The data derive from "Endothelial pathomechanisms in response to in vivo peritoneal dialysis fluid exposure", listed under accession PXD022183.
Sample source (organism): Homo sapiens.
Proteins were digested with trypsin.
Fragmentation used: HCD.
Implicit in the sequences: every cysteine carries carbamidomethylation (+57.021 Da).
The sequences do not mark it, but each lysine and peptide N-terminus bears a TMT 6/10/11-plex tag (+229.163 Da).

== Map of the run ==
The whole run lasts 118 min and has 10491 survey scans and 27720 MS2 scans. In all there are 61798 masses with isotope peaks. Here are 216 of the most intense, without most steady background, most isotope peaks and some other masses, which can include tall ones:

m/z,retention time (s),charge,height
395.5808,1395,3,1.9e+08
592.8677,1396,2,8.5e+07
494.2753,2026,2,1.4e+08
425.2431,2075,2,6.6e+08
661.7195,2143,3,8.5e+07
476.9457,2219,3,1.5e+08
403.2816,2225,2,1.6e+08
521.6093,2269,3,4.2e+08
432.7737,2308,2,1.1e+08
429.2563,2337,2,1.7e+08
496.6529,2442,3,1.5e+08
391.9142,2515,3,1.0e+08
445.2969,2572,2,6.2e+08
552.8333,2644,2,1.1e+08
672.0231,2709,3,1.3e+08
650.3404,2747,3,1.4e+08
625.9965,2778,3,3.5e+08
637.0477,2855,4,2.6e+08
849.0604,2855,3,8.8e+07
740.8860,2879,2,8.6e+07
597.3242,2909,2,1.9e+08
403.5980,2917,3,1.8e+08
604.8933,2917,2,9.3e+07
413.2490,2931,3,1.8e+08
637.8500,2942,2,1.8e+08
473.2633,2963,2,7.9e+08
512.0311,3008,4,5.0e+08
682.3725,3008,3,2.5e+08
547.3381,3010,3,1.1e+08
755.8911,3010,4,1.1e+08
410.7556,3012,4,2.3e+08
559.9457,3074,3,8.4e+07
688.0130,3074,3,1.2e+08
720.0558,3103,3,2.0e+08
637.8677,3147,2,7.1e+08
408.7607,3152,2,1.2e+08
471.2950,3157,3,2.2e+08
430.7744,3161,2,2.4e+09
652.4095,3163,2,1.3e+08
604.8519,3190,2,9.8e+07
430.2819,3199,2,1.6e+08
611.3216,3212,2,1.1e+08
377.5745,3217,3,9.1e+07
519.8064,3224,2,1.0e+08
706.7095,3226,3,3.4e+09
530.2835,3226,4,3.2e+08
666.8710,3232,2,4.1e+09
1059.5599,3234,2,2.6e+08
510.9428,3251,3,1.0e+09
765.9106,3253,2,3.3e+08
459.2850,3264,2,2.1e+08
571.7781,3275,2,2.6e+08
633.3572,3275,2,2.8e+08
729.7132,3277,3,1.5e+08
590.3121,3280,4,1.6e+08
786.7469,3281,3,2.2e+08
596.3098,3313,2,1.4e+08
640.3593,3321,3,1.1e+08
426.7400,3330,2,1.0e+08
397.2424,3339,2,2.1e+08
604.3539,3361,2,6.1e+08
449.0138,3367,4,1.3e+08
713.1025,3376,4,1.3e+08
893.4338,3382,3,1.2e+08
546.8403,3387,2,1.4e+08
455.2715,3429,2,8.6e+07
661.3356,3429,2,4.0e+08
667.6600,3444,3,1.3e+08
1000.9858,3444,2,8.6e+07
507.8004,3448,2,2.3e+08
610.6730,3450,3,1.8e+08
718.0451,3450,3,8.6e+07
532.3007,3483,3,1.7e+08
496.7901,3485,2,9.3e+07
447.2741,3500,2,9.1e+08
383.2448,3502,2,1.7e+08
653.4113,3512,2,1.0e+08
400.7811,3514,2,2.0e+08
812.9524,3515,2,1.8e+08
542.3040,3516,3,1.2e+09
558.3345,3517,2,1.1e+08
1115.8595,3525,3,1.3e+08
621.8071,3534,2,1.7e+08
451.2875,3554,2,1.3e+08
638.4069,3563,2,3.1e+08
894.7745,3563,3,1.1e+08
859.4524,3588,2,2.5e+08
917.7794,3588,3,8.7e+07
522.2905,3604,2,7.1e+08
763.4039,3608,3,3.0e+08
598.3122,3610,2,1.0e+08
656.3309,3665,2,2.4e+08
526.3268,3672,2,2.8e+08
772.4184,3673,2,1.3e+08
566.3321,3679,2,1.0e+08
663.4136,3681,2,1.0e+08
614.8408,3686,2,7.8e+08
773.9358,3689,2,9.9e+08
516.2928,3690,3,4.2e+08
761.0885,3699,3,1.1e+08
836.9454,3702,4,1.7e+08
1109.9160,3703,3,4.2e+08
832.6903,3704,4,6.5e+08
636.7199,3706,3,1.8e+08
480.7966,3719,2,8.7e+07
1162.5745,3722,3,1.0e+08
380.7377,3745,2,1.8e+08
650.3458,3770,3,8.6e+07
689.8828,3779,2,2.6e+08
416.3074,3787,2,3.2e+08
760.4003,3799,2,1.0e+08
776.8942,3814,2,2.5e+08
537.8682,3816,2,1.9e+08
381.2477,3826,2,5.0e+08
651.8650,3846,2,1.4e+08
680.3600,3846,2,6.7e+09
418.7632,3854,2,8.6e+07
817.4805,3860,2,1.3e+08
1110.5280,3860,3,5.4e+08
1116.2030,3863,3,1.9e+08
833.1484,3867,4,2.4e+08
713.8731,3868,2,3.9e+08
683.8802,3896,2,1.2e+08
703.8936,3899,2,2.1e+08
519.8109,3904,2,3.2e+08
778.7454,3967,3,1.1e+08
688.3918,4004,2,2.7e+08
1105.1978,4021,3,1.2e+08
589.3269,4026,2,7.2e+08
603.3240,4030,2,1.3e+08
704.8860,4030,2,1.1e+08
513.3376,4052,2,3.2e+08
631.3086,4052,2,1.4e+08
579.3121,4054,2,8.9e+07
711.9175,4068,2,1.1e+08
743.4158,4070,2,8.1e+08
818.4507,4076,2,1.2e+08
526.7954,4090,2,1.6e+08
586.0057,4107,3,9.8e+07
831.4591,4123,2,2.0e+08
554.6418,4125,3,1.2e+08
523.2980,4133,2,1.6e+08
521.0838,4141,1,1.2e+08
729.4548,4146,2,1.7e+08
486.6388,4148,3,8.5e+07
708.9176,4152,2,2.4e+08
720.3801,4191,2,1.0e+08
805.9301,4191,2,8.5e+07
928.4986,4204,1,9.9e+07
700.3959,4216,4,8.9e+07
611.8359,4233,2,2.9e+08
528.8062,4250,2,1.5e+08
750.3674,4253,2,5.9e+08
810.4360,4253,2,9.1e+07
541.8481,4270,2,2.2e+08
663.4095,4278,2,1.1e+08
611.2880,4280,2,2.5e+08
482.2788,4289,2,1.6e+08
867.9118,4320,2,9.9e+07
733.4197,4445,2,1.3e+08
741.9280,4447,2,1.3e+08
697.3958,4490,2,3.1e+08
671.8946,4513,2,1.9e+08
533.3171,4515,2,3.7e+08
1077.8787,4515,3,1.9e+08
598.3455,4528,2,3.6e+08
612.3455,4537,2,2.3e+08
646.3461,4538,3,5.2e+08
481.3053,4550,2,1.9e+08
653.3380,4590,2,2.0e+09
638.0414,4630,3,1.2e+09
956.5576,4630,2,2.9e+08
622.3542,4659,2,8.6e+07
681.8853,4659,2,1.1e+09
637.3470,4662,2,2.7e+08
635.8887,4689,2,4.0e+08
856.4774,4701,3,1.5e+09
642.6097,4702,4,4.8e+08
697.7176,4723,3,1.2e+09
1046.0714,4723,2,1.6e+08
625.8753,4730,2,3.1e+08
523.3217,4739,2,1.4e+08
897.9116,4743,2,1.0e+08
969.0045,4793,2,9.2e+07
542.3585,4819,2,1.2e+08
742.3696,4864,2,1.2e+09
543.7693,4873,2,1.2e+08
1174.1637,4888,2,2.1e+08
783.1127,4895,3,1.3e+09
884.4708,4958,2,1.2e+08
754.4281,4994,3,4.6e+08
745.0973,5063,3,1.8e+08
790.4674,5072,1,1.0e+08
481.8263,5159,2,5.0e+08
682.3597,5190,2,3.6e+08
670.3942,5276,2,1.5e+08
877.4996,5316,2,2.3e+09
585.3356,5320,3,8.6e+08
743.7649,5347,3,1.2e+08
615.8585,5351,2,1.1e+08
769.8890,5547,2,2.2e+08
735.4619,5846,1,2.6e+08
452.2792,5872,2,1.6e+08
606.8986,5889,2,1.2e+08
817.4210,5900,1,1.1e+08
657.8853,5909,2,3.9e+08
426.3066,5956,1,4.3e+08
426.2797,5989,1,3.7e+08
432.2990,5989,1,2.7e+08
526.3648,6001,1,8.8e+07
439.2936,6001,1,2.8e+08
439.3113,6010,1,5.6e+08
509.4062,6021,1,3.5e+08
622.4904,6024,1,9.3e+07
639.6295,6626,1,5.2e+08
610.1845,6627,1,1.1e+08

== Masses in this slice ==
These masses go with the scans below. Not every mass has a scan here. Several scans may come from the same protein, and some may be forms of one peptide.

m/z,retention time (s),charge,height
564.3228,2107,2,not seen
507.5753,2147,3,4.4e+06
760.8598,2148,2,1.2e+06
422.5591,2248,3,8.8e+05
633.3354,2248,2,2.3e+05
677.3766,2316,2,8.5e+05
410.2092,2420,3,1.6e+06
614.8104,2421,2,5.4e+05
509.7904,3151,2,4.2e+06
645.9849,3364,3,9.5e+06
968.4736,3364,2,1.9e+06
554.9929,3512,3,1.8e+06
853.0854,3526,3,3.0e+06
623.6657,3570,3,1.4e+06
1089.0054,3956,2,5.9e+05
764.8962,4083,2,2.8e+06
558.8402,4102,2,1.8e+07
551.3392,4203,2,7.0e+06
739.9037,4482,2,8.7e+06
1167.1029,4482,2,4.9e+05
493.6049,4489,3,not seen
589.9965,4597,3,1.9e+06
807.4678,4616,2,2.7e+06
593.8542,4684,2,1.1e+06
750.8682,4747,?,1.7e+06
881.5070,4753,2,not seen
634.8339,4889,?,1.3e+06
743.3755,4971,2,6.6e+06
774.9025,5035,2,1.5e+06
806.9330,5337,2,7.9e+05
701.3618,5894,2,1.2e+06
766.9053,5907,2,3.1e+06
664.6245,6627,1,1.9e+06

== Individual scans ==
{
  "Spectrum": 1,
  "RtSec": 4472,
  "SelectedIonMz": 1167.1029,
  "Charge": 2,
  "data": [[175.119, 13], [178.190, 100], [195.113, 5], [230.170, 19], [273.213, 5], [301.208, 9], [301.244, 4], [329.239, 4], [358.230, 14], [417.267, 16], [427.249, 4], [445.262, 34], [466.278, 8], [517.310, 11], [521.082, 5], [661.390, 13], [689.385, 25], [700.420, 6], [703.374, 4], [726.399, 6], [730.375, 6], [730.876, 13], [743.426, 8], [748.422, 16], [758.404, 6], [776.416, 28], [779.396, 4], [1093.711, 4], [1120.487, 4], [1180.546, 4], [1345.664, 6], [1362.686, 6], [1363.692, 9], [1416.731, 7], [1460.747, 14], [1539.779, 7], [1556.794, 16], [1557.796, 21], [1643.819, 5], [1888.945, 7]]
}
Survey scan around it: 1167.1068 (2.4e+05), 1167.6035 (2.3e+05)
Top hit: AGSPFSPPPSSSSLTGEAAISR picked at isotope +1 (fairly confident)
Annotated peaks: y1 (175.119), int PP (195.113), whole tag (230.170), a1 (273.213), b1 (301.208), b2 (358.230), a3 (417.267), b3-H2O (427.249), b3 (445.262), y5 (517.310), a5 (661.390), b5 (689.385), y7 (703.374), y15++ (730.375), y15++ iso1 (730.876), a6 (748.422), b6-H2O (758.404), b6 (776.416), y14-NH3 (1345.664), y14 (1362.686), y14 iso1 (1363.692), y16-NH3 (1539.779), y16 (1556.794), y16 iso1 (1557.796), y17 (1643.819)

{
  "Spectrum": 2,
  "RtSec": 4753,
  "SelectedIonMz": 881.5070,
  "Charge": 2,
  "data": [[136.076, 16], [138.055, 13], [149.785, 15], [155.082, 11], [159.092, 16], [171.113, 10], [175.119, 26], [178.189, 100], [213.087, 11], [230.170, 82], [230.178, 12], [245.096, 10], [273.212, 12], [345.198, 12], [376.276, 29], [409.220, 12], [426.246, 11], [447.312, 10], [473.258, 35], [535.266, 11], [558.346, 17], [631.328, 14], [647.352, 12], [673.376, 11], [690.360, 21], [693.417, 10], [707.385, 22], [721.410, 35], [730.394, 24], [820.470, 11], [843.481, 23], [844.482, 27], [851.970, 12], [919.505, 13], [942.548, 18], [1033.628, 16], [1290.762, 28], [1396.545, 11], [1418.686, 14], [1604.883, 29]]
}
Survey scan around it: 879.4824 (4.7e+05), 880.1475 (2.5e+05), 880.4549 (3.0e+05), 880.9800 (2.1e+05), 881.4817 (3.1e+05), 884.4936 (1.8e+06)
Top hit: AGDSAVLVLPPSPGPR (confident)
Annotated peaks: y1 (175.119), whole tag (230.170), a1 (273.212), y4-NH3 (409.220), y4 (426.246), b3 (473.258), b5 (631.328), y7-NH3 (690.360), y7 (707.385), b6 (730.394), y8 (820.470), b7 (843.481), b8 (942.548)

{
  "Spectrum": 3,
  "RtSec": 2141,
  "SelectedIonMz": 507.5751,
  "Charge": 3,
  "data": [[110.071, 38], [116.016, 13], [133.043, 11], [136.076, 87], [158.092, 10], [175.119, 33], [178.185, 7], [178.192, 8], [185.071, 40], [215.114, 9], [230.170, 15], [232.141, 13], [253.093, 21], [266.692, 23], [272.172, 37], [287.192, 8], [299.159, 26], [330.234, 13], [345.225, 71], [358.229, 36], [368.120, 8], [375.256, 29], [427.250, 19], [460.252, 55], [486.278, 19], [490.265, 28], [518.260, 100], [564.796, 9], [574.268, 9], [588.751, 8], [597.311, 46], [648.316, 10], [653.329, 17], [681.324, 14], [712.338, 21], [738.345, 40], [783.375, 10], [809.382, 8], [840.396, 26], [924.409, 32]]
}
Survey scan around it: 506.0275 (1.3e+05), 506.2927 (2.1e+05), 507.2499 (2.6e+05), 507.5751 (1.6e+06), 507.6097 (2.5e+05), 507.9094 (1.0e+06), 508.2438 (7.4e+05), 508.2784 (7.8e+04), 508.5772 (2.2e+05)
Top hit: GACYGADHDLGR (confident)
Annotated peaks: Imm-H (110.071), Imm-C(cam) (133.043), Imm-Y (136.076), y1-NH3 (158.092), y1 (175.119), y2-NH3 (215.114), whole tag (230.170), y2 (232.141), int DH (253.093), b1 (287.192), y5++ (299.159), a2 (330.234), y3 (345.225), b2 (358.229), int DHD (368.120), y4 (460.252), a3 (490.265), b3 (518.260), b9++ (588.751), y5 (597.311), a4 (653.329), b4 (681.324), y6 (712.338), b5 (738.345), y7 (783.375), b6 (809.382), y8 (840.396), b7 (924.409)

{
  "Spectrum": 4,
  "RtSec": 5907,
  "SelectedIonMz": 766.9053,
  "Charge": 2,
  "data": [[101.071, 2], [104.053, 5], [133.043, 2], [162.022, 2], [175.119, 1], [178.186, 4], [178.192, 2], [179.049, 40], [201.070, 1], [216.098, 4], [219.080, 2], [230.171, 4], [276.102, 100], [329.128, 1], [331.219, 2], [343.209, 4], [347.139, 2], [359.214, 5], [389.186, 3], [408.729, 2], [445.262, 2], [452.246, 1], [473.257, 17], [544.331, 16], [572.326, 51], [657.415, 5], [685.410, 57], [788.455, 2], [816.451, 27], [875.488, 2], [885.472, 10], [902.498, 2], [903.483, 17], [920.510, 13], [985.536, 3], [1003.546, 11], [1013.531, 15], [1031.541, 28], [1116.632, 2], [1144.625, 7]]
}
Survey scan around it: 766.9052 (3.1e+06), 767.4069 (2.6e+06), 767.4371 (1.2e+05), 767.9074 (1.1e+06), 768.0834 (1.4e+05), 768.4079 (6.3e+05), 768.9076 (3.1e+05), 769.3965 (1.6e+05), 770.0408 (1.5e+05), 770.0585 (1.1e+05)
Top hit: ENVIMSQILPC (confident)
Annotated peaks: Imm-Q (101.071), Imm-M (104.053), Imm-C(cam) (133.043), y1 (179.049), int MS-H2O (201.070), int SQ (216.098), int MS (219.080), whole tag (230.171), y2 (276.102), int MSQ-H2O (329.128), a1 (331.219), int MSQ (347.139), b1 (359.214), y3 (389.186), a2 (445.262), b2 (473.257), a3 (544.331), b3 (572.326), a4 (657.415), b4 (685.410), a5 (788.455), b5 (816.451), a6 (875.488), b6-H2O (885.472), b6 (903.483), a7 (1003.546), b7-H2O (1013.531), b7 (1031.541), a8 (1116.632), b8 (1144.625)

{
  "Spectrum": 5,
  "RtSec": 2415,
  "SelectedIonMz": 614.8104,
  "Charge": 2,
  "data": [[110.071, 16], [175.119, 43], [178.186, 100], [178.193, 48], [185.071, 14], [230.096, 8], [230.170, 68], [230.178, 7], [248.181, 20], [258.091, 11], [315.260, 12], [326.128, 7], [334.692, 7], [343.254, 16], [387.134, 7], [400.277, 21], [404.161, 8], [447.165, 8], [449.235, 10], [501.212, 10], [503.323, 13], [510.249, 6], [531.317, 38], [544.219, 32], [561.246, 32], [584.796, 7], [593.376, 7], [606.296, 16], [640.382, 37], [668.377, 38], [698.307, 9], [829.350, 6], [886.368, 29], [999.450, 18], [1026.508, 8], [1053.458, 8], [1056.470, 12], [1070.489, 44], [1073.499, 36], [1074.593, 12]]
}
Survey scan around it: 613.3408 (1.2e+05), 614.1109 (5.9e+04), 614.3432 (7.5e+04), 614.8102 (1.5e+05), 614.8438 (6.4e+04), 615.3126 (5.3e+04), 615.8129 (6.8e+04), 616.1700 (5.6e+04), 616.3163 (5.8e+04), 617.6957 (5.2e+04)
Top hit: LGMHPCER (confident)
Annotated peaks: Imm-H (110.071), y1 (175.119), whole tag (230.170), a1 (315.260), int GMH (326.128), b4++ (334.692), b1 (343.254), int PCE (387.134), b2 (400.277), y3-NH3 (447.165), a3 (503.323), b3 (531.317), y4-NH3 (544.219), y4 (561.246), precursor-NH3++ (606.296), a4 (640.382), b4 (668.377), y5 (698.307), y6 (829.350), y7 (886.368)

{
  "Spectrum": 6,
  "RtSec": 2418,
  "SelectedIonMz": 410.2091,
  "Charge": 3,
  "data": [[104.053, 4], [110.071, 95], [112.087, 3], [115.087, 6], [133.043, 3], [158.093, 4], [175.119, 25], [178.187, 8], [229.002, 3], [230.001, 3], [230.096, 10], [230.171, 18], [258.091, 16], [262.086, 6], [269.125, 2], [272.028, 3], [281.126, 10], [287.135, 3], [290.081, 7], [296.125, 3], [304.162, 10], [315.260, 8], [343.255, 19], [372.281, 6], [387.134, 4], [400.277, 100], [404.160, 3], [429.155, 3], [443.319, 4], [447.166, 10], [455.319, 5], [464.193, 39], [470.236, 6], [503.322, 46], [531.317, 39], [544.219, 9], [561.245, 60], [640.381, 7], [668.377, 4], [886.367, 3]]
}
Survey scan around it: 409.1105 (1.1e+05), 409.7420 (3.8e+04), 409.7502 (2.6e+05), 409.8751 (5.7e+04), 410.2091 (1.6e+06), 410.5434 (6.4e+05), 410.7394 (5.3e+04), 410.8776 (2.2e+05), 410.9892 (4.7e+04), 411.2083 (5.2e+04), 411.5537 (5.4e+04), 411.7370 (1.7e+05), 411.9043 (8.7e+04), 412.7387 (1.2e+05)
Same neutral mass as scan 5, at another charge and at about the same time. The peaks in common include scan 5's b1, b2, b3, b4, y1, y4 and y7.
Top hit: LGMHPCER (confident)
Annotated peaks: Imm-M (104.053), Imm-H (110.071), Imm-R-NH3 (112.087), Imm-C(cam) (133.043), y1-NH3 (158.093), y1 (175.119), int PC-CO (230.096), whole tag (230.171), int PC (258.091), int CE-CO (262.086), y4++ (281.126), y2-NH3 (287.135), int CE (290.081), y7+++ (296.125), y2 (304.162), a1 (315.260), b1 (343.255), a2 (372.281), int PCE (387.134), b2 (400.277), y3-NH3 (447.166), y3 (464.193), a3 (503.322), b3 (531.317), y4-NH3 (544.219), y4 (561.245), a4 (640.381), b4 (668.377), y7 (886.367)

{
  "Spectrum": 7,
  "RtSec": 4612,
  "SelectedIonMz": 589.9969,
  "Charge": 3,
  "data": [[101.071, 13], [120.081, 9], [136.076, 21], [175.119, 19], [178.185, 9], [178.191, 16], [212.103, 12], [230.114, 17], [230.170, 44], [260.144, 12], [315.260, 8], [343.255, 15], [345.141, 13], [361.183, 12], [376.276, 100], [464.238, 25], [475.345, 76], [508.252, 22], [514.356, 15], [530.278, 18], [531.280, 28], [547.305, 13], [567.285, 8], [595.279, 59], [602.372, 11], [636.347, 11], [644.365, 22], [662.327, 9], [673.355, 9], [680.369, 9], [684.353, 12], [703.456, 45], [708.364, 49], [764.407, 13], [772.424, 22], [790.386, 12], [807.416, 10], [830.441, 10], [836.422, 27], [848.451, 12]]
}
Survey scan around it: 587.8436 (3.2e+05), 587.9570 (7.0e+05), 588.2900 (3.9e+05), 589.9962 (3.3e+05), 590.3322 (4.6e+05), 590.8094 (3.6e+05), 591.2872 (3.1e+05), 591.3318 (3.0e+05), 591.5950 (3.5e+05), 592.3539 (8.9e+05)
Top hit: M[Oxidation]SMLQTQDLVK (fairly confident)
Annotated peaks: Imm-Q (101.071), int QT-H2O (212.103), int QT (230.114), whole tag (230.170), int TQD (345.141), y1 (376.276), b2 (464.238), y2 (475.345), b3-CH4SO (531.280), a3 (567.285), b3 (595.279), y9-NH3++ (644.365), a4 (680.369), y4 (703.456), b4 (708.364), b5-CH4SO (772.424), b5 (836.422)

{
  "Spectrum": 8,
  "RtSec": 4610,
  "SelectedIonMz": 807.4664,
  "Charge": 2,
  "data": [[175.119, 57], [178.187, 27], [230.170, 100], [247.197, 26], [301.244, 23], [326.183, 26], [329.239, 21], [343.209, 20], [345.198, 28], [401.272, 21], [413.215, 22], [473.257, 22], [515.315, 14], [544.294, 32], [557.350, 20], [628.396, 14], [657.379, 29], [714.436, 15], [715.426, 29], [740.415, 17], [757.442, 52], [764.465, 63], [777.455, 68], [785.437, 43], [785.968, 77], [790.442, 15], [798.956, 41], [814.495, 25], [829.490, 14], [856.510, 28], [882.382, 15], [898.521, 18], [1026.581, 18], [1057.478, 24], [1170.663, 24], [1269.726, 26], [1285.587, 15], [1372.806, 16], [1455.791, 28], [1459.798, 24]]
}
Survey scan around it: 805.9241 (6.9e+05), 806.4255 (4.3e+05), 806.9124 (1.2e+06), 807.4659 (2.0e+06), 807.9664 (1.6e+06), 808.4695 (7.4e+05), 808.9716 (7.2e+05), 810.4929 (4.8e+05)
Top hit: DQALQLQVLNSR (confident)
Annotated peaks: y1 (175.119), whole tag (230.170), b1 (345.198), b2 (473.257), b3 (544.294), b4 (657.379), a5 (757.442), b5 (785.437), precursor-NH3++ (798.956), y7 (829.490), b6 (898.521), b7 (1026.581), y11 (1269.726)

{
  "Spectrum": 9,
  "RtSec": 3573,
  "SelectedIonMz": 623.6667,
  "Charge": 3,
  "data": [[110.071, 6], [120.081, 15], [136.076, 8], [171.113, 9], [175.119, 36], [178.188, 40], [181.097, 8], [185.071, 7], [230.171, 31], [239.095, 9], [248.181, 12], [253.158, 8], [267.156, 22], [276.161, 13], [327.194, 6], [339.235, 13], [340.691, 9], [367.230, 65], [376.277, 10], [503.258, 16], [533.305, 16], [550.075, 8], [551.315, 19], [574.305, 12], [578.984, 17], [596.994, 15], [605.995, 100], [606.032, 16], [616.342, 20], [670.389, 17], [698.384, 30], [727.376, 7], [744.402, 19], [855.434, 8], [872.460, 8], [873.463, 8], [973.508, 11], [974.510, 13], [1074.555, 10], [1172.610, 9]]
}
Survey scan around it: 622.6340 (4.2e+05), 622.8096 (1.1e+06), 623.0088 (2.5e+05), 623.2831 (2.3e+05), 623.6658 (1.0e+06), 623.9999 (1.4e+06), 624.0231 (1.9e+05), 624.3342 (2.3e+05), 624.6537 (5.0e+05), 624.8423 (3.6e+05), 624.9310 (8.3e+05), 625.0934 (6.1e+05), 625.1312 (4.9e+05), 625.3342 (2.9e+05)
Top hit: HPSFPTTQQLNVDR (confident)
Annotated peaks: Imm-H (110.071), Imm-F (120.081), y1 (175.119), whole tag (230.171), b3-H2O++ (267.156), b3++ (276.161), a1 (339.235), b4-H2O++ (340.691), b1 (367.230), y4 (503.258), b3-H2O (533.305), b3 (551.315), y5 (616.342), a4 (670.389), b4 (698.384), y6-NH3 (727.376), y6 (744.402), y7-NH3 (855.434), y7 (872.460), y7 iso1 (873.463), y8 (973.508), y8 iso1 (974.510), y9 (1074.555)

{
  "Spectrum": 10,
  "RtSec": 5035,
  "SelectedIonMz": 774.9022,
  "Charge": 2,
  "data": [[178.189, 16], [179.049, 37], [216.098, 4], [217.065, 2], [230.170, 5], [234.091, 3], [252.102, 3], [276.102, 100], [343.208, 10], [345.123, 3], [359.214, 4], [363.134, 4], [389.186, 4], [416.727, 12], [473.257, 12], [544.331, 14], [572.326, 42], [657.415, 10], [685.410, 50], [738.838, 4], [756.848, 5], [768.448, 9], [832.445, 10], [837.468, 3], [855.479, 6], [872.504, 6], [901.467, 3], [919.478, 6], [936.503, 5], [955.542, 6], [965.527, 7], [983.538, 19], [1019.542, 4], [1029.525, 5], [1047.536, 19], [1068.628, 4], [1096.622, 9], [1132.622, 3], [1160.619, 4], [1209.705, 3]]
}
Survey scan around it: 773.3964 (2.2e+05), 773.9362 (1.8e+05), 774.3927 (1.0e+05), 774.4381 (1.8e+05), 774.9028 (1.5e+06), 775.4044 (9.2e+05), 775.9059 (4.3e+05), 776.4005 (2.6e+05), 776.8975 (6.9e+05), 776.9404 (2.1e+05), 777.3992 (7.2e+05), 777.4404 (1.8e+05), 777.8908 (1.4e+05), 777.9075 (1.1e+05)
Against scan 4, this peptide measures about 15.99 Da heavier. Shared peaks include that scan's b1, b2, b3, b4, y1, y2 and y3. Moved by the same mass: that scan's b5 to 832.445, b6 to 919.478, b7 to 1047.536, b8 to 1160.619.
Top hit: ENVIM[Oxidation]SQILPC (confident)
Annotated peaks: y1 (179.049), int SQ (216.098), whole tag (230.170), y2 (276.102), int M[Oxidation]SQ-H2O (345.123), b1 (359.214), int M[Oxidation]SQ (363.134), y3 (389.186), b2 (473.257), a3 (544.331), b3 (572.326), a4 (657.415), b4 (685.410), b5-CH4SO (768.448), b5 (832.445), b6-CH4SO (855.479), b6-H2O (901.467), b6 (919.478), b7-CH4SO (983.538), a7 (1019.542), b7-H2O (1029.525), b7 (1047.536), b8-CH4SO (1096.622), a8 (1132.622), b8 (1160.619), b9-CH4SO (1209.705)

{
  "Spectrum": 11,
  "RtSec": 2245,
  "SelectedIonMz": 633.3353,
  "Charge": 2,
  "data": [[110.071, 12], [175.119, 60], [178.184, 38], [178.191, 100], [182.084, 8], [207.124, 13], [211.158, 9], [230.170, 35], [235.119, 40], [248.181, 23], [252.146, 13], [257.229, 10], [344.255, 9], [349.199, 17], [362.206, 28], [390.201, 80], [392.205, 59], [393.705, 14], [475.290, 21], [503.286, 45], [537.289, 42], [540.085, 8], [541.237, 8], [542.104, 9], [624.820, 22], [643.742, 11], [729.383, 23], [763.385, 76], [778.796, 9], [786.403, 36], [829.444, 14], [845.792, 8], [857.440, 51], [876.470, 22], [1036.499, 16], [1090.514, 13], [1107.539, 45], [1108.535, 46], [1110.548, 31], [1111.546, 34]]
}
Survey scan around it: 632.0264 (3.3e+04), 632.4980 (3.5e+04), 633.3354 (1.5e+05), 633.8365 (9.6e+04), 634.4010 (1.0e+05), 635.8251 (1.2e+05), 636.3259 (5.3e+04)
Top hit: CLPEGAPHR (confident)
Annotated peaks: Imm-H (110.071), y1 (175.119), int PH-CO (207.124), whole tag (230.170), int PH (235.119), a1 (362.206), b1 (390.201), y3-NH3 (392.205), a2 (475.290), b2 (503.286), y5 (537.289), precursor-NH3++ (624.820), b4 (729.383), y7 (763.385), b5 (786.403), a6 (829.444), b6 (857.440), y8 (876.470)

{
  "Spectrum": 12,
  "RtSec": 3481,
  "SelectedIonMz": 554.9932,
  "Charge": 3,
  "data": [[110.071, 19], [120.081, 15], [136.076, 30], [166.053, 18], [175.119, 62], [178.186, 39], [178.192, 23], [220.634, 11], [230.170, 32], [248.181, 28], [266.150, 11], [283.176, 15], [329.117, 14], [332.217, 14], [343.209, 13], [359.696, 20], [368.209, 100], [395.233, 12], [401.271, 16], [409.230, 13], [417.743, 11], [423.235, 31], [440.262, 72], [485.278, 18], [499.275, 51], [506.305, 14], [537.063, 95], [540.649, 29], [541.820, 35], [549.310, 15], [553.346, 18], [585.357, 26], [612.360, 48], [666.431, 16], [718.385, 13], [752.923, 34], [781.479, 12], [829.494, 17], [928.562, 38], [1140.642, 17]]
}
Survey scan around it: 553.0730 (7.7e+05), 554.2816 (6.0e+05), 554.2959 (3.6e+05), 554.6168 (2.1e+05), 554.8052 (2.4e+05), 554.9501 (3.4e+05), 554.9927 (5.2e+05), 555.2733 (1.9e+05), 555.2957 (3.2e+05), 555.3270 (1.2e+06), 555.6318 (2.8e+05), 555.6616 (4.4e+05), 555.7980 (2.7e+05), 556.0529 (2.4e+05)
Top hit: HRPDVYLLPPAR (confident)
Annotated peaks: Imm-H (110.071), Imm-Y (136.076), y1 (175.119), y4++ (220.634), whole tag (230.170), int PPA (266.150), y3 (343.209), b4-NH3++ (359.696), b4++ (368.209), b5-NH3++ (409.230), b5++ (417.743), y4-NH3 (423.235), y4 (440.262), b6++ (499.275), b2-NH3 (506.305), y5 (553.346), b8++ (612.360), y6 (666.431), b4-NH3 (718.385), y7 (829.494), y8 (928.562), y10 (1140.642)

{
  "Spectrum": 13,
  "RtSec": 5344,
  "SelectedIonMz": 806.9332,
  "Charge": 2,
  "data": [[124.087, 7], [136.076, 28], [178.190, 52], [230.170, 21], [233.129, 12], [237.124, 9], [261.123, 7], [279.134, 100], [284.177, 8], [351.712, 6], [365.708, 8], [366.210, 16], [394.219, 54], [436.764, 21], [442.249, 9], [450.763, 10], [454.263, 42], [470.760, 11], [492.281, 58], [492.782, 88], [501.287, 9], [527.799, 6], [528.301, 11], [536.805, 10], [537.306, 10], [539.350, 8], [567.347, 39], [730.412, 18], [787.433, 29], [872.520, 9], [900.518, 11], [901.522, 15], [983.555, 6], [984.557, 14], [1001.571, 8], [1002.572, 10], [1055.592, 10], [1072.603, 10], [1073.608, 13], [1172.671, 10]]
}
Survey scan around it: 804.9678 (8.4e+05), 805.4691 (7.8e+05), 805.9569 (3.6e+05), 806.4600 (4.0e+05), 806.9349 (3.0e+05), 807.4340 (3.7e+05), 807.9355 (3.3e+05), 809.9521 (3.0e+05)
Top hit: SHLYGITAVYPY (confident)
Annotated peaks: Imm-Y (136.076), whole tag (230.170), y2-H2O (261.123), y2 (279.134), b6++ (450.763), b2 (454.263), b7-H2O++ (492.281), b7++ (501.287), b8-H2O++ (527.799), b8++ (536.805), b8++ iso1 (537.306), a3 (539.350), b3 (567.347), b4 (730.412), b5 (787.433), a6 (872.520), b6 (900.518), b7-H2O (983.555), b7 (1001.571), b7 iso1 (1002.572), b8 (1072.603), b8 iso1 (1073.608)

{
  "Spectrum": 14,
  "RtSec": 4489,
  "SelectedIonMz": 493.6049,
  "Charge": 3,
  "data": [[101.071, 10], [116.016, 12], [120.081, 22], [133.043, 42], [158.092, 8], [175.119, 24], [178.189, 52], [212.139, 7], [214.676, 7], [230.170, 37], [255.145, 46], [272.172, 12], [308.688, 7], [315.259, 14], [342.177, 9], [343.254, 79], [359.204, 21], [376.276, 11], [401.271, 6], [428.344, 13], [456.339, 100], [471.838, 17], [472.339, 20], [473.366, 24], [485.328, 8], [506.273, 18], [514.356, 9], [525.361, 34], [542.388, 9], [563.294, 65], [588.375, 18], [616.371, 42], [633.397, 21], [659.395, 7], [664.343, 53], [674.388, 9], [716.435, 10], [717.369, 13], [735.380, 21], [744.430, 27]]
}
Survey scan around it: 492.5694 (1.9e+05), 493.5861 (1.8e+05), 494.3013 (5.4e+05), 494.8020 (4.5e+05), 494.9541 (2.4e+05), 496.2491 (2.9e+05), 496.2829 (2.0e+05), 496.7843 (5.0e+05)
Top hit: LICQATGFSPR (confident)
Annotated peaks: Imm-Q (101.071), Imm-F (120.081), Imm-C(cam) (133.043), y1-NH3 (158.092), y1 (175.119), whole tag (230.170), y2-NH3 (255.145), y2 (272.172), a1 (315.259), y3-NH3 (342.177), b1 (343.254), y3 (359.204), a2 (428.344), b2 (456.339), y4 (506.273), y5 (563.294), a3 (588.375), b3 (616.371), y6 (664.343), a4 (716.435), y7-H2O (717.369), y7 (735.380), b4 (744.430)

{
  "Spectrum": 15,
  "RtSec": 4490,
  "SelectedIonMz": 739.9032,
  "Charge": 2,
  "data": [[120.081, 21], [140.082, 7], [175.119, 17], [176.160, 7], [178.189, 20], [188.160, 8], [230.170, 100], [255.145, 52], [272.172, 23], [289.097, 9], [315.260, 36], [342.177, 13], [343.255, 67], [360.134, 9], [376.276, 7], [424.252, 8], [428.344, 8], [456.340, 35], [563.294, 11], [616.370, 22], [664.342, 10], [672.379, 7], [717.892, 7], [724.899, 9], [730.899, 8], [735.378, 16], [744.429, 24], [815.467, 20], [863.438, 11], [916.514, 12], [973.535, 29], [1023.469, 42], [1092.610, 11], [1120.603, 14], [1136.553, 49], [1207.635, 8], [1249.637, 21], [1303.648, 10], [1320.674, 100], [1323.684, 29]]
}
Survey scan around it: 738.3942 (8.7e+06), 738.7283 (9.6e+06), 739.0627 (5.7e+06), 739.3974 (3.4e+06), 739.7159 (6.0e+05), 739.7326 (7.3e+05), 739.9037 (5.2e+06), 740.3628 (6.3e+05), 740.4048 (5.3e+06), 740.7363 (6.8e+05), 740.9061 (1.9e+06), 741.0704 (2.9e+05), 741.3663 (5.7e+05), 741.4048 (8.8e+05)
The same neutral mass as scan 14, at another charge and at about the same time. The peaks in common include that scan's b2, b3, b4, y1, y2, y5, y6 and y7.
Top hit: LICQATGFSPR (confident)
Annotated peaks: Imm-F (120.081), y1 (175.119), whole tag (230.170), y2-NH3 (255.145), y2 (272.172), int CQ (289.097), a1 (315.260), y3-NH3 (342.177), b1 (343.255), int CQA (360.134), a2 (428.344), b2 (456.340), y5 (563.294), b3 (616.370), y6 (664.342), precursor-H2O++ (730.899), y7 (735.378), b4 (744.429), b5 (815.467), y8 (863.438), b6 (916.514), b7 (973.535), y9 (1023.469), a8 (1092.610), b8 (1120.603), y10 (1136.553), b9 (1207.635)

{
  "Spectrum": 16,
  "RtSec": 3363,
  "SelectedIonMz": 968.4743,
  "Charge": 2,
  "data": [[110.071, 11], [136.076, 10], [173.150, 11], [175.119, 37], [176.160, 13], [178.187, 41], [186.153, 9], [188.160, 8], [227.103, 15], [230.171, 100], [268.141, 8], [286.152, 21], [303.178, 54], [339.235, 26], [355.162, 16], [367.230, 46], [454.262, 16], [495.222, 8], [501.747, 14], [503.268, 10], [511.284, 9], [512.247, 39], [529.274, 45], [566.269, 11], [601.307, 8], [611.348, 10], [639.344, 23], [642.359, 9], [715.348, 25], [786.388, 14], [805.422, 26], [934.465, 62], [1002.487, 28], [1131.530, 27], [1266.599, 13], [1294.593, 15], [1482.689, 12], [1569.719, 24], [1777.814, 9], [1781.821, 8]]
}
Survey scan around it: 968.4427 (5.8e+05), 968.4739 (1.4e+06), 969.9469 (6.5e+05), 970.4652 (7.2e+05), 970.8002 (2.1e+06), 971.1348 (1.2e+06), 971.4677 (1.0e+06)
Top hit: HSGQFTDEYLPEQR (confident)
Annotated peaks: Imm-H (110.071), Imm-Y (136.076), y1 (175.119), int PE (227.103), whole tag (230.171), y2-NH3 (286.152), y2 (303.178), a1 (339.235), int PEQ (355.162), b1 (367.230), b2 (454.262), b7++ (501.747), b3 (511.284), y4-NH3 (512.247), y4 (529.274), b8++ (566.269), a4 (611.348), b4 (639.344), y5 (642.359), y6 (805.422), y7 (934.465), b7 (1002.487), b8 (1131.530), a9 (1266.599), b9 (1294.593), y12 (1482.689), y13 (1569.719)

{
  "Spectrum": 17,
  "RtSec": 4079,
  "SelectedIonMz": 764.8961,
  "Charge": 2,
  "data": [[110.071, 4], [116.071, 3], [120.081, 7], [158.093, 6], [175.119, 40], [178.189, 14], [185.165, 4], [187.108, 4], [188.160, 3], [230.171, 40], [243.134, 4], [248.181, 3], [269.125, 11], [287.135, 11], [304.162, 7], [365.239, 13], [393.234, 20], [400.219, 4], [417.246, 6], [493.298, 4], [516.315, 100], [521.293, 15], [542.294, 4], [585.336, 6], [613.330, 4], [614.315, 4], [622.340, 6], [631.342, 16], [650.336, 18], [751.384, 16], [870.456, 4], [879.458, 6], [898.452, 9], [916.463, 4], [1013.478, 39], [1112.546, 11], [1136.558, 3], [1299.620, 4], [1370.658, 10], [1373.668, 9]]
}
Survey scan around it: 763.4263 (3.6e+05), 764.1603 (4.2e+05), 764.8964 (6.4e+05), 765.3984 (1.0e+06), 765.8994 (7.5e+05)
Top hit: YQETFN[Deamidated]VIER (confident)
Annotated peaks: Imm-F (120.081), y1-NH3 (158.093), y1 (175.119), whole tag (230.171), int IE (243.134), y2-NH3 (287.135), y2 (304.162), a1 (365.239), b1 (393.234), y3-NH3 (400.219), y3 (417.246), a2 (493.298), y4 (516.315), b2 (521.293), y5-H2O (613.330), y5-NH3 (614.315), a3 (622.340), y5 (631.342), b3 (650.336), b4 (751.384), a5 (870.456), y7 (879.458), b5 (898.452), b6 (1013.478), b7 (1112.546), y9 (1136.558)

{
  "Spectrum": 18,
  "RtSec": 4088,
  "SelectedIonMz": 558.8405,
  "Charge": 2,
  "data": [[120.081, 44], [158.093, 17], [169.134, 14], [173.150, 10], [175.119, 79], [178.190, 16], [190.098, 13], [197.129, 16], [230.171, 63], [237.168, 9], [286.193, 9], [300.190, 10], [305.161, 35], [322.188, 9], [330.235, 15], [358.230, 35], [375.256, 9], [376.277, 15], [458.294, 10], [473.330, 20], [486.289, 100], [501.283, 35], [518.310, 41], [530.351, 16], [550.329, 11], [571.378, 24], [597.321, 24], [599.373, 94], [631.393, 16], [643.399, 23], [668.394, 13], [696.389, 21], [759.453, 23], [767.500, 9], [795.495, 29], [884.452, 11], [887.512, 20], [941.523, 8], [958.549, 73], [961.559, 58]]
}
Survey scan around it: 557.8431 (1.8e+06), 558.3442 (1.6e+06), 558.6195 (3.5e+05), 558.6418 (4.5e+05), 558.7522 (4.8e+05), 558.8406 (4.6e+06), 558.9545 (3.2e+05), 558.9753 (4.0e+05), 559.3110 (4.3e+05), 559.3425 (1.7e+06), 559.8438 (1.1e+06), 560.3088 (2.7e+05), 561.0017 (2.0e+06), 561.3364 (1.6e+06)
Top hit: QQIPVFR (confident)
Annotated peaks: Imm-F (120.081), y1-NH3 (158.093), int PV-CO (169.134), y1 (175.119), int PV (197.129), whole tag (230.171), y2-NH3 (305.161), y2 (322.188), a1 (330.235), b1 (358.230), a2 (458.294), b2 (486.289), y4-NH3 (501.283), y4 (518.310), precursor-NH3++ (550.329), a3 (571.378), b3 (599.373), y5 (631.393), y6 (759.453), a5 (767.500), b5 (795.495)

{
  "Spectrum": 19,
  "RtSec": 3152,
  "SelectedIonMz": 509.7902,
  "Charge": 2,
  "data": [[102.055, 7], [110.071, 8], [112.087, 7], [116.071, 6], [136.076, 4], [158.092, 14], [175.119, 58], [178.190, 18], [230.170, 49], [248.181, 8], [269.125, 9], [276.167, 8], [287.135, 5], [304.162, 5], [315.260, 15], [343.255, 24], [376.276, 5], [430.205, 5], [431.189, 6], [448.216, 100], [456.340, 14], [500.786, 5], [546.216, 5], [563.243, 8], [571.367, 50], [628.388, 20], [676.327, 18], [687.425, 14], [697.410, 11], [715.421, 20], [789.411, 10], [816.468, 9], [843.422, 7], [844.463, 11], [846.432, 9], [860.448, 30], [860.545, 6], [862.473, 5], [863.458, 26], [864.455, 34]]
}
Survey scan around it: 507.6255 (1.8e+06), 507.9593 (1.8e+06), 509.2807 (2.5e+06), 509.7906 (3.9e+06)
Top hit: LLDGSER (confident)
Annotated peaks: Imm-E (102.055), Imm-R-NH3 (112.087), y1-NH3 (158.092), y1 (175.119), whole tag (230.170), y2-NH3 (287.135), y2 (304.162), a1 (315.260), b1 (343.255), y4-H2O (430.205), y4-NH3 (431.189), y4 (448.216), b2 (456.340), precursor-H2O++ (500.786), y5-NH3 (546.216), y5 (563.243), b3 (571.367), b4 (628.388), y6 (676.327), a5 (687.425), b5-H2O (697.410), b5 (715.421), a6 (816.468), b6 (844.463)

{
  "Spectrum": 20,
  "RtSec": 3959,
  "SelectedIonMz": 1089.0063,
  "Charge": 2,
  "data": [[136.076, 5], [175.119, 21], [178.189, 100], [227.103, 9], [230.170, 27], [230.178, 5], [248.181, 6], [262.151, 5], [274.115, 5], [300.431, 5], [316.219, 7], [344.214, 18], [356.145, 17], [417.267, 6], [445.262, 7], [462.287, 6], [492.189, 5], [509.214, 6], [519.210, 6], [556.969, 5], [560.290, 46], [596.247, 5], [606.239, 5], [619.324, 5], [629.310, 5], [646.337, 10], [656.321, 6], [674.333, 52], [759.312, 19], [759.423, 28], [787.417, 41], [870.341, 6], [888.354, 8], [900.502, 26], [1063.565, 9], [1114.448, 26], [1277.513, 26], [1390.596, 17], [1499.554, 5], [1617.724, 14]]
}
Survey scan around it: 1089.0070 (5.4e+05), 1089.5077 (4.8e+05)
Top hit: NTDNIIYPEEYSSCSR (confident)
Annotated peaks: Imm-Y (136.076), y1 (175.119), int PE (227.103), whole tag (230.170), y2 (262.151), a1 (316.219), b1 (344.214), int PEE (356.145), a2 (417.267), b2 (445.262), y4-NH3 (492.189), y4 (509.214), int YPEE (519.210), b3 (560.290), y5 (596.247), int PEEYS (606.239), a4 (646.337), b4-H2O (656.321), b4 (674.333), y6 (759.312), a5 (759.423), b5 (787.417), y7-H2O (870.341), y7 (888.354), b6 (900.502), b7 (1063.565), y9 (1114.448), y10 (1277.513), y11 (1390.596), y13 (1617.724)

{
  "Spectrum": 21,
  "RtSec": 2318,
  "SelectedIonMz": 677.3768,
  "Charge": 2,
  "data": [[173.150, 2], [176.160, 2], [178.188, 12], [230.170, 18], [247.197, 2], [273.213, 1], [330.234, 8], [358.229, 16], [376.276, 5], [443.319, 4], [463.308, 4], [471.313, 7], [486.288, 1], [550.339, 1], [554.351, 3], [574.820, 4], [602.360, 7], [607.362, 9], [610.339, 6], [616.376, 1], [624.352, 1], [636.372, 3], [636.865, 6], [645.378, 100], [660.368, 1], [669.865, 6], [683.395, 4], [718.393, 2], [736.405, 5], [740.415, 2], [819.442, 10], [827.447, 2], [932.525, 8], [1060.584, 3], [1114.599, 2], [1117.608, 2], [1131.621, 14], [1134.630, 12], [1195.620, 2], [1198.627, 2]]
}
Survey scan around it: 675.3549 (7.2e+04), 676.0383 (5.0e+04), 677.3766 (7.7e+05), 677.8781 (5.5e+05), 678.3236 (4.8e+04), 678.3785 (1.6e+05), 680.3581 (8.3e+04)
Top hit: QLM[Oxidation]EGSSK (confident)
Annotated peaks: whole tag (230.170), a1 (330.234), b1 (358.229), y1 (376.276), a2 (443.319), y2 (463.308), b2 (471.313), y3 (550.339), b3-CH4SO (554.351), y4 (607.362), precursor-CH4SO++ (645.378), b4-CH4SO (683.395), y5-H2O (718.393), y5 (736.405), b5-CH4SO (740.415), y6-CH4SO (819.442), b6-CH4SO (827.447), y7-CH4SO (932.525)

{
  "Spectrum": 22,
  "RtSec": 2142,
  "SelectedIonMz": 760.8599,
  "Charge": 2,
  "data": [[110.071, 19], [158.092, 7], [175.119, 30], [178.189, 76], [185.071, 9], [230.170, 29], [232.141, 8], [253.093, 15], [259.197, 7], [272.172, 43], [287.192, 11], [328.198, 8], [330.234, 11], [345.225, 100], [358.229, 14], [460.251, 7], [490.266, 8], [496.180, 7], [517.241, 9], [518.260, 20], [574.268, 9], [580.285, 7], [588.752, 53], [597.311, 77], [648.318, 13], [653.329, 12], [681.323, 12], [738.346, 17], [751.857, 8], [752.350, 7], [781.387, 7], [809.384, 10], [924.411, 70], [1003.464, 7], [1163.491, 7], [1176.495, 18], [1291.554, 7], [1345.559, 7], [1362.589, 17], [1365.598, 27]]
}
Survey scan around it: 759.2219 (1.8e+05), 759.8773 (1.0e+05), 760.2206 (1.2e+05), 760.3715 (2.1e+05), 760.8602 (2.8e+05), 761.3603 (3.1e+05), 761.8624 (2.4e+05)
Same neutral mass as scan 3, at another charge and at about the same time. Shared peaks include that scan's b6, b7, b9++, y1, y2, y3, y4 and y5.
Top hit: GACYGADHDLGR (confident)
Annotated peaks: Imm-H (110.071), y1-NH3 (158.092), y1 (175.119), whole tag (230.170), y2 (232.141), int DH (253.093), a1 (259.197), b1 (287.192), y3-NH3 (328.198), a2 (330.234), y3 (345.225), b2 (358.229), y4 (460.251), a3 (490.266), b3 (518.260), y5-NH3 (580.285), b9++ (588.752), y5 (597.311), a4 (653.329), b4 (681.323), b5 (738.346), precursor-H2O++ (751.857), precursor-NH3++ (752.350), a6 (781.387), b6 (809.384), b7 (924.411), y9 (1003.464), y10 (1163.491), b9 (1176.495)

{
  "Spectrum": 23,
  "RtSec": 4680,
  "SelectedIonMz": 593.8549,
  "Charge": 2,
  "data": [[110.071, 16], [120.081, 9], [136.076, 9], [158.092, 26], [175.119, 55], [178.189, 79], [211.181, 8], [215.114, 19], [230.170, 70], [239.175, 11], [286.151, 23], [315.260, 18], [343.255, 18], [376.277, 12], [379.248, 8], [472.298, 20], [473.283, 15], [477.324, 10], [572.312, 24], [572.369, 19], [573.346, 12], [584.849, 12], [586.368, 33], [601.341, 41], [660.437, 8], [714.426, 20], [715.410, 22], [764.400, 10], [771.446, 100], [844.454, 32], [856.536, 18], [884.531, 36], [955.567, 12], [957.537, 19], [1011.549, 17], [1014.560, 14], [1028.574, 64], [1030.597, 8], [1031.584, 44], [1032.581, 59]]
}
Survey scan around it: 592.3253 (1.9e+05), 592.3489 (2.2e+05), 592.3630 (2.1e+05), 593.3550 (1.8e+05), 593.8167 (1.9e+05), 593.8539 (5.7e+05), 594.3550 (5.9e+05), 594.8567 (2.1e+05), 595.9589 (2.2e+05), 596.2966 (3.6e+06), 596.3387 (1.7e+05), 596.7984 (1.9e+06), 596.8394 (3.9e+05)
Top hit: LEELGLAGR (confident)
Annotated peaks: y1-NH3 (158.092), y1 (175.119), y2-NH3 (215.114), whole tag (230.170), y3-NH3 (286.151), a1 (315.260), b1 (343.255), b2 (472.298), y5 (473.283), a3 (573.346), precursor-H2O++ (584.849), y6 (586.368), b3 (601.341), b4 (714.426), y7 (715.410), b5 (771.446), y8 (844.454), a6 (856.536), b6 (884.531), b7 (955.567)

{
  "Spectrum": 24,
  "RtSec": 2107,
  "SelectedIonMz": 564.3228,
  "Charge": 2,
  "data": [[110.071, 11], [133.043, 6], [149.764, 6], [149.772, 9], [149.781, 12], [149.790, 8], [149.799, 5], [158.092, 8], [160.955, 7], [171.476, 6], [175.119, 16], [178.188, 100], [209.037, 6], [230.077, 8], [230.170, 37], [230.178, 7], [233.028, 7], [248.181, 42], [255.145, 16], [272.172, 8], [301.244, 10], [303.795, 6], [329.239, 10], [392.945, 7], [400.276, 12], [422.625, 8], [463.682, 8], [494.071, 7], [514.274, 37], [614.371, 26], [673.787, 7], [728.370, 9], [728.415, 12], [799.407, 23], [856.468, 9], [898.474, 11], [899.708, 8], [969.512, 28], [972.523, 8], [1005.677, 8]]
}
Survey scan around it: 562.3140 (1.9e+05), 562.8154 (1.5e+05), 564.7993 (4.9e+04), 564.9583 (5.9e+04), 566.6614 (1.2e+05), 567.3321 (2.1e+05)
Top hit: VAVDNQPR (confident)
Annotated peaks: y1-NH3 (158.092), y1 (175.119), whole tag (230.170), y2-NH3 (255.145), y2 (272.172), a1 (301.244), b1 (329.239), b2 (400.276), y4 (514.274), b4 (614.371), y6 (728.370), b5 (728.415), y7 (799.407), b6 (856.468)

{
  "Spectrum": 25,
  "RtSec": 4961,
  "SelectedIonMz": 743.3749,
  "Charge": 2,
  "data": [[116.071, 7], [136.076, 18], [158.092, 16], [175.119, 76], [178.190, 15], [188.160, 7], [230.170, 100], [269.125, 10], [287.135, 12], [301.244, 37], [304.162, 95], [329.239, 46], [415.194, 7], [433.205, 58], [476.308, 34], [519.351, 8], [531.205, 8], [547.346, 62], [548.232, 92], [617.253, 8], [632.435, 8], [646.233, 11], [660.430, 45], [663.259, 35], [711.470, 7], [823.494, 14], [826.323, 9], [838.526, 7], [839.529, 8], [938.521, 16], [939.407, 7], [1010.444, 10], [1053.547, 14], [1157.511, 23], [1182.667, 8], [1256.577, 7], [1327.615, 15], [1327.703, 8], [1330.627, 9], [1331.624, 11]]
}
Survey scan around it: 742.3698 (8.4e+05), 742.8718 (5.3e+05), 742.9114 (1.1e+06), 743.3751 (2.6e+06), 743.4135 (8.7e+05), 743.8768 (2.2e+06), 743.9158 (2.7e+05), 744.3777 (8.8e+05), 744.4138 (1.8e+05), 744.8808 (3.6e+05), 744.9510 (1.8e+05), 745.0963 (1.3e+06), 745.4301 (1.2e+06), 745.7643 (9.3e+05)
Top hit: VFALYN[Deamidated]DEER (confident)
Annotated peaks: Imm-Y (136.076), y1-NH3 (158.092), y1 (175.119), whole tag (230.170), y2-NH3 (287.135), a1 (301.244), y2 (304.162), b1 (329.239), y3-H2O (415.194), y3 (433.205), b2 (476.308), a3 (519.351), y4-NH3 (531.205), b3 (547.346), y4 (548.232), a4 (632.435), y5-NH3 (646.233), b4 (660.430), y5 (663.259), b5 (823.494), y6 (826.323), b6 (938.521), y7 (939.407), y8 (1010.444), b7 (1053.547), y9 (1157.511)

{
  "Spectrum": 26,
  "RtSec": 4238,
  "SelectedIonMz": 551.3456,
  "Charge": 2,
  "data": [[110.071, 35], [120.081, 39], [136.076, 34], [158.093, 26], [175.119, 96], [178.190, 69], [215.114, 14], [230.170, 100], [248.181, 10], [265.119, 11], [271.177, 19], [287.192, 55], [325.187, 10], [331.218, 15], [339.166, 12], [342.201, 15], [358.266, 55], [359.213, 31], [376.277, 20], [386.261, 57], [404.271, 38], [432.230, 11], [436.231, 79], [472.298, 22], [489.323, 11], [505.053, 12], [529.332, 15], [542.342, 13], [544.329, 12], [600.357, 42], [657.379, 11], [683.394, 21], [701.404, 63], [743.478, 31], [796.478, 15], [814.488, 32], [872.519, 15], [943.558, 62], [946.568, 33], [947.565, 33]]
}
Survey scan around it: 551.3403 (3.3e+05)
Top hit: ELQTILR (fairly confident); else ELQTIIR (doubtful)
Mass alone cannot separate the I and L versions.
Annotated peaks, assuming the first: y1-NH3 (158.093), y1 (175.119), whole tag (230.170), y2-NH3 (271.177), a1 (331.218), b1 (359.213), b2 (472.298), precursor-H2O++ (542.342), b3 (600.357), b4-H2O (683.394), b4 (701.404), y6 (743.478), b5-H2O (796.478), b5 (814.488)

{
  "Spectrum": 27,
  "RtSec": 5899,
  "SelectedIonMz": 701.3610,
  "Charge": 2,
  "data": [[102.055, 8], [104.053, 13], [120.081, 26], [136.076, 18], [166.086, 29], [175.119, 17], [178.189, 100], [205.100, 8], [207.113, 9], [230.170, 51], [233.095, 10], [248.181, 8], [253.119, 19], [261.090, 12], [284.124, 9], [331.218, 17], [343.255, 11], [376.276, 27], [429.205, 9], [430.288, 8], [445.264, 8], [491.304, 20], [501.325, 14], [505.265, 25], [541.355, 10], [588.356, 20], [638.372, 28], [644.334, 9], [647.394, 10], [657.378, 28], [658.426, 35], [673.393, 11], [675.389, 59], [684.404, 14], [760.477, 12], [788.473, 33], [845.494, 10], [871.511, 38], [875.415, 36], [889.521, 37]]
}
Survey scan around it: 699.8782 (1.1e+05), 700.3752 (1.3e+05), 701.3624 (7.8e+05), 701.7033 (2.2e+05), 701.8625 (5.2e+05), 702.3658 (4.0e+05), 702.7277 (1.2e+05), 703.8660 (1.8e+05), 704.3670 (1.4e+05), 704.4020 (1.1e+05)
Top hit: LSASSLTMESF (confident)
Annotated peaks: Imm-E (102.055), Imm-M (104.053), Imm-F (120.081), y1 (166.086), whole tag (230.170), y2 (253.119), b1 (343.255), b2 (430.288), b3 (501.325), b4 (588.356), a5 (647.394), b5-H2O (657.378), b5 (675.389), a6 (760.477), b6 (788.473), b7-H2O (871.511), b7 (889.521)

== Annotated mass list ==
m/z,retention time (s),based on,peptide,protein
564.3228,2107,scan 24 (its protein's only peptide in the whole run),VAVDNQPR,MX2 (rests on one peptide)
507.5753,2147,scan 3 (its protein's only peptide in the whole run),GACYGADHDLGR,RETSAT (rests on one peptide)
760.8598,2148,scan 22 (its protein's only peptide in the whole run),GACYGADHDLGR,RETSAT (rests on one peptide)
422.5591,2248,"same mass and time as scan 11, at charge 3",CLPEGAPHR,NID2
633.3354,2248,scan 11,CLPEGAPHR,NID2
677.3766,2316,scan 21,QLM[Oxidation]EGSSK,HIBCH
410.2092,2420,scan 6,LGMHPCER,COPG1
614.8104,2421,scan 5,LGMHPCER,COPG1
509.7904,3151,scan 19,LLDGSER,NID2 (or a close relative)
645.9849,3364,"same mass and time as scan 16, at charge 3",HSGQFTDEYLPEQR,NID2
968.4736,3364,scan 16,HSGQFTDEYLPEQR,NID2
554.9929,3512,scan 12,HRPDVYLLPPAR,IGHM (or a close relative)
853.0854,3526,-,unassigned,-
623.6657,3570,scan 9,HPSFPTTQQLNVDR,NID2
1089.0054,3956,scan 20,NTDNIIYPEEYSSCSR,MMRN1
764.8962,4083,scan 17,YQETFN[Deamidated]VIER,ECH1
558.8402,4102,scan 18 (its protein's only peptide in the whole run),QQIPVFR,NIT2 (rests on one peptide)
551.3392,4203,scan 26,ELQTILR,CAPN2 (or a close relative)
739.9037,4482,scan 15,LICQATGFSPR,IGHM (or a close relative)
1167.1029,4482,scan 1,AGSPFSPPPSSSSLTGEAAISR picked at isotope +1,PDLIM2
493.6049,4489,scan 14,LICQATGFSPR,IGHM (or a close relative)
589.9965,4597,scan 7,M[Oxidation]SMLQTQDLVK,ECH1
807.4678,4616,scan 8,DQALQLQVLNSR,MMRN1
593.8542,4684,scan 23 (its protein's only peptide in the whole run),LEELGLAGR,HDAC6 (rests on one peptide)
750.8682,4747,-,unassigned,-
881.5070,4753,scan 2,AGDSAVLVLPPSPGPR,PDLIM2
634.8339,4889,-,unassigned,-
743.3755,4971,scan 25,VFALYN[Deamidated]DEER,NID2
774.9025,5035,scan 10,ENVIM[Oxidation]SQILPC,PPP2R1A
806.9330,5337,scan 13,SHLYGITAVYPY,NID2
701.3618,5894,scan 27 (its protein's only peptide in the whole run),LSASSLTMESF,HNRNPU (rests on one peptide)
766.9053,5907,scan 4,ENVIMSQILPC,PPP2R1A
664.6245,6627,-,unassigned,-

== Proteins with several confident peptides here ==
- Scans 1 and 2: 2 peptides of PDZ and LIM domain protein 2 (PDLIM2, Q96JY6). These scans cover residues 132-153 and 186-201 of its 352 residues.
- Scans 7 and 17: 2 peptides of Delta(3,5)-Delta(2,4)-dienoyl-CoA isomerase, mitochondrial (ECH1, Q13011). These scans cover residues 149-158 and 299-309 of its 328 residues.
- Scans 8 and 20: 2 peptides of Multimerin-1 (MMRN1, Q13201). These scans cover residues 891-902 and 1032-1047 of its 1228 residues.
- Scans 9, 11, 13, 16, 19 and 25: 6 peptides of Nidogen-2 (NID2, Q14112). These scans cover residues 523-531, 715-738, 1214-1220 and 1344-1369 of its 1375 residues. 1 of the peptides could also come from a close relative.
- Scans 12, 14 and 15: 2 peptides of Immunoglobulin heavy constant mu (IGHM, P01871). These scans cover residues 132-142 and 327-338 of its 474 residues. Each could also come from a close relative.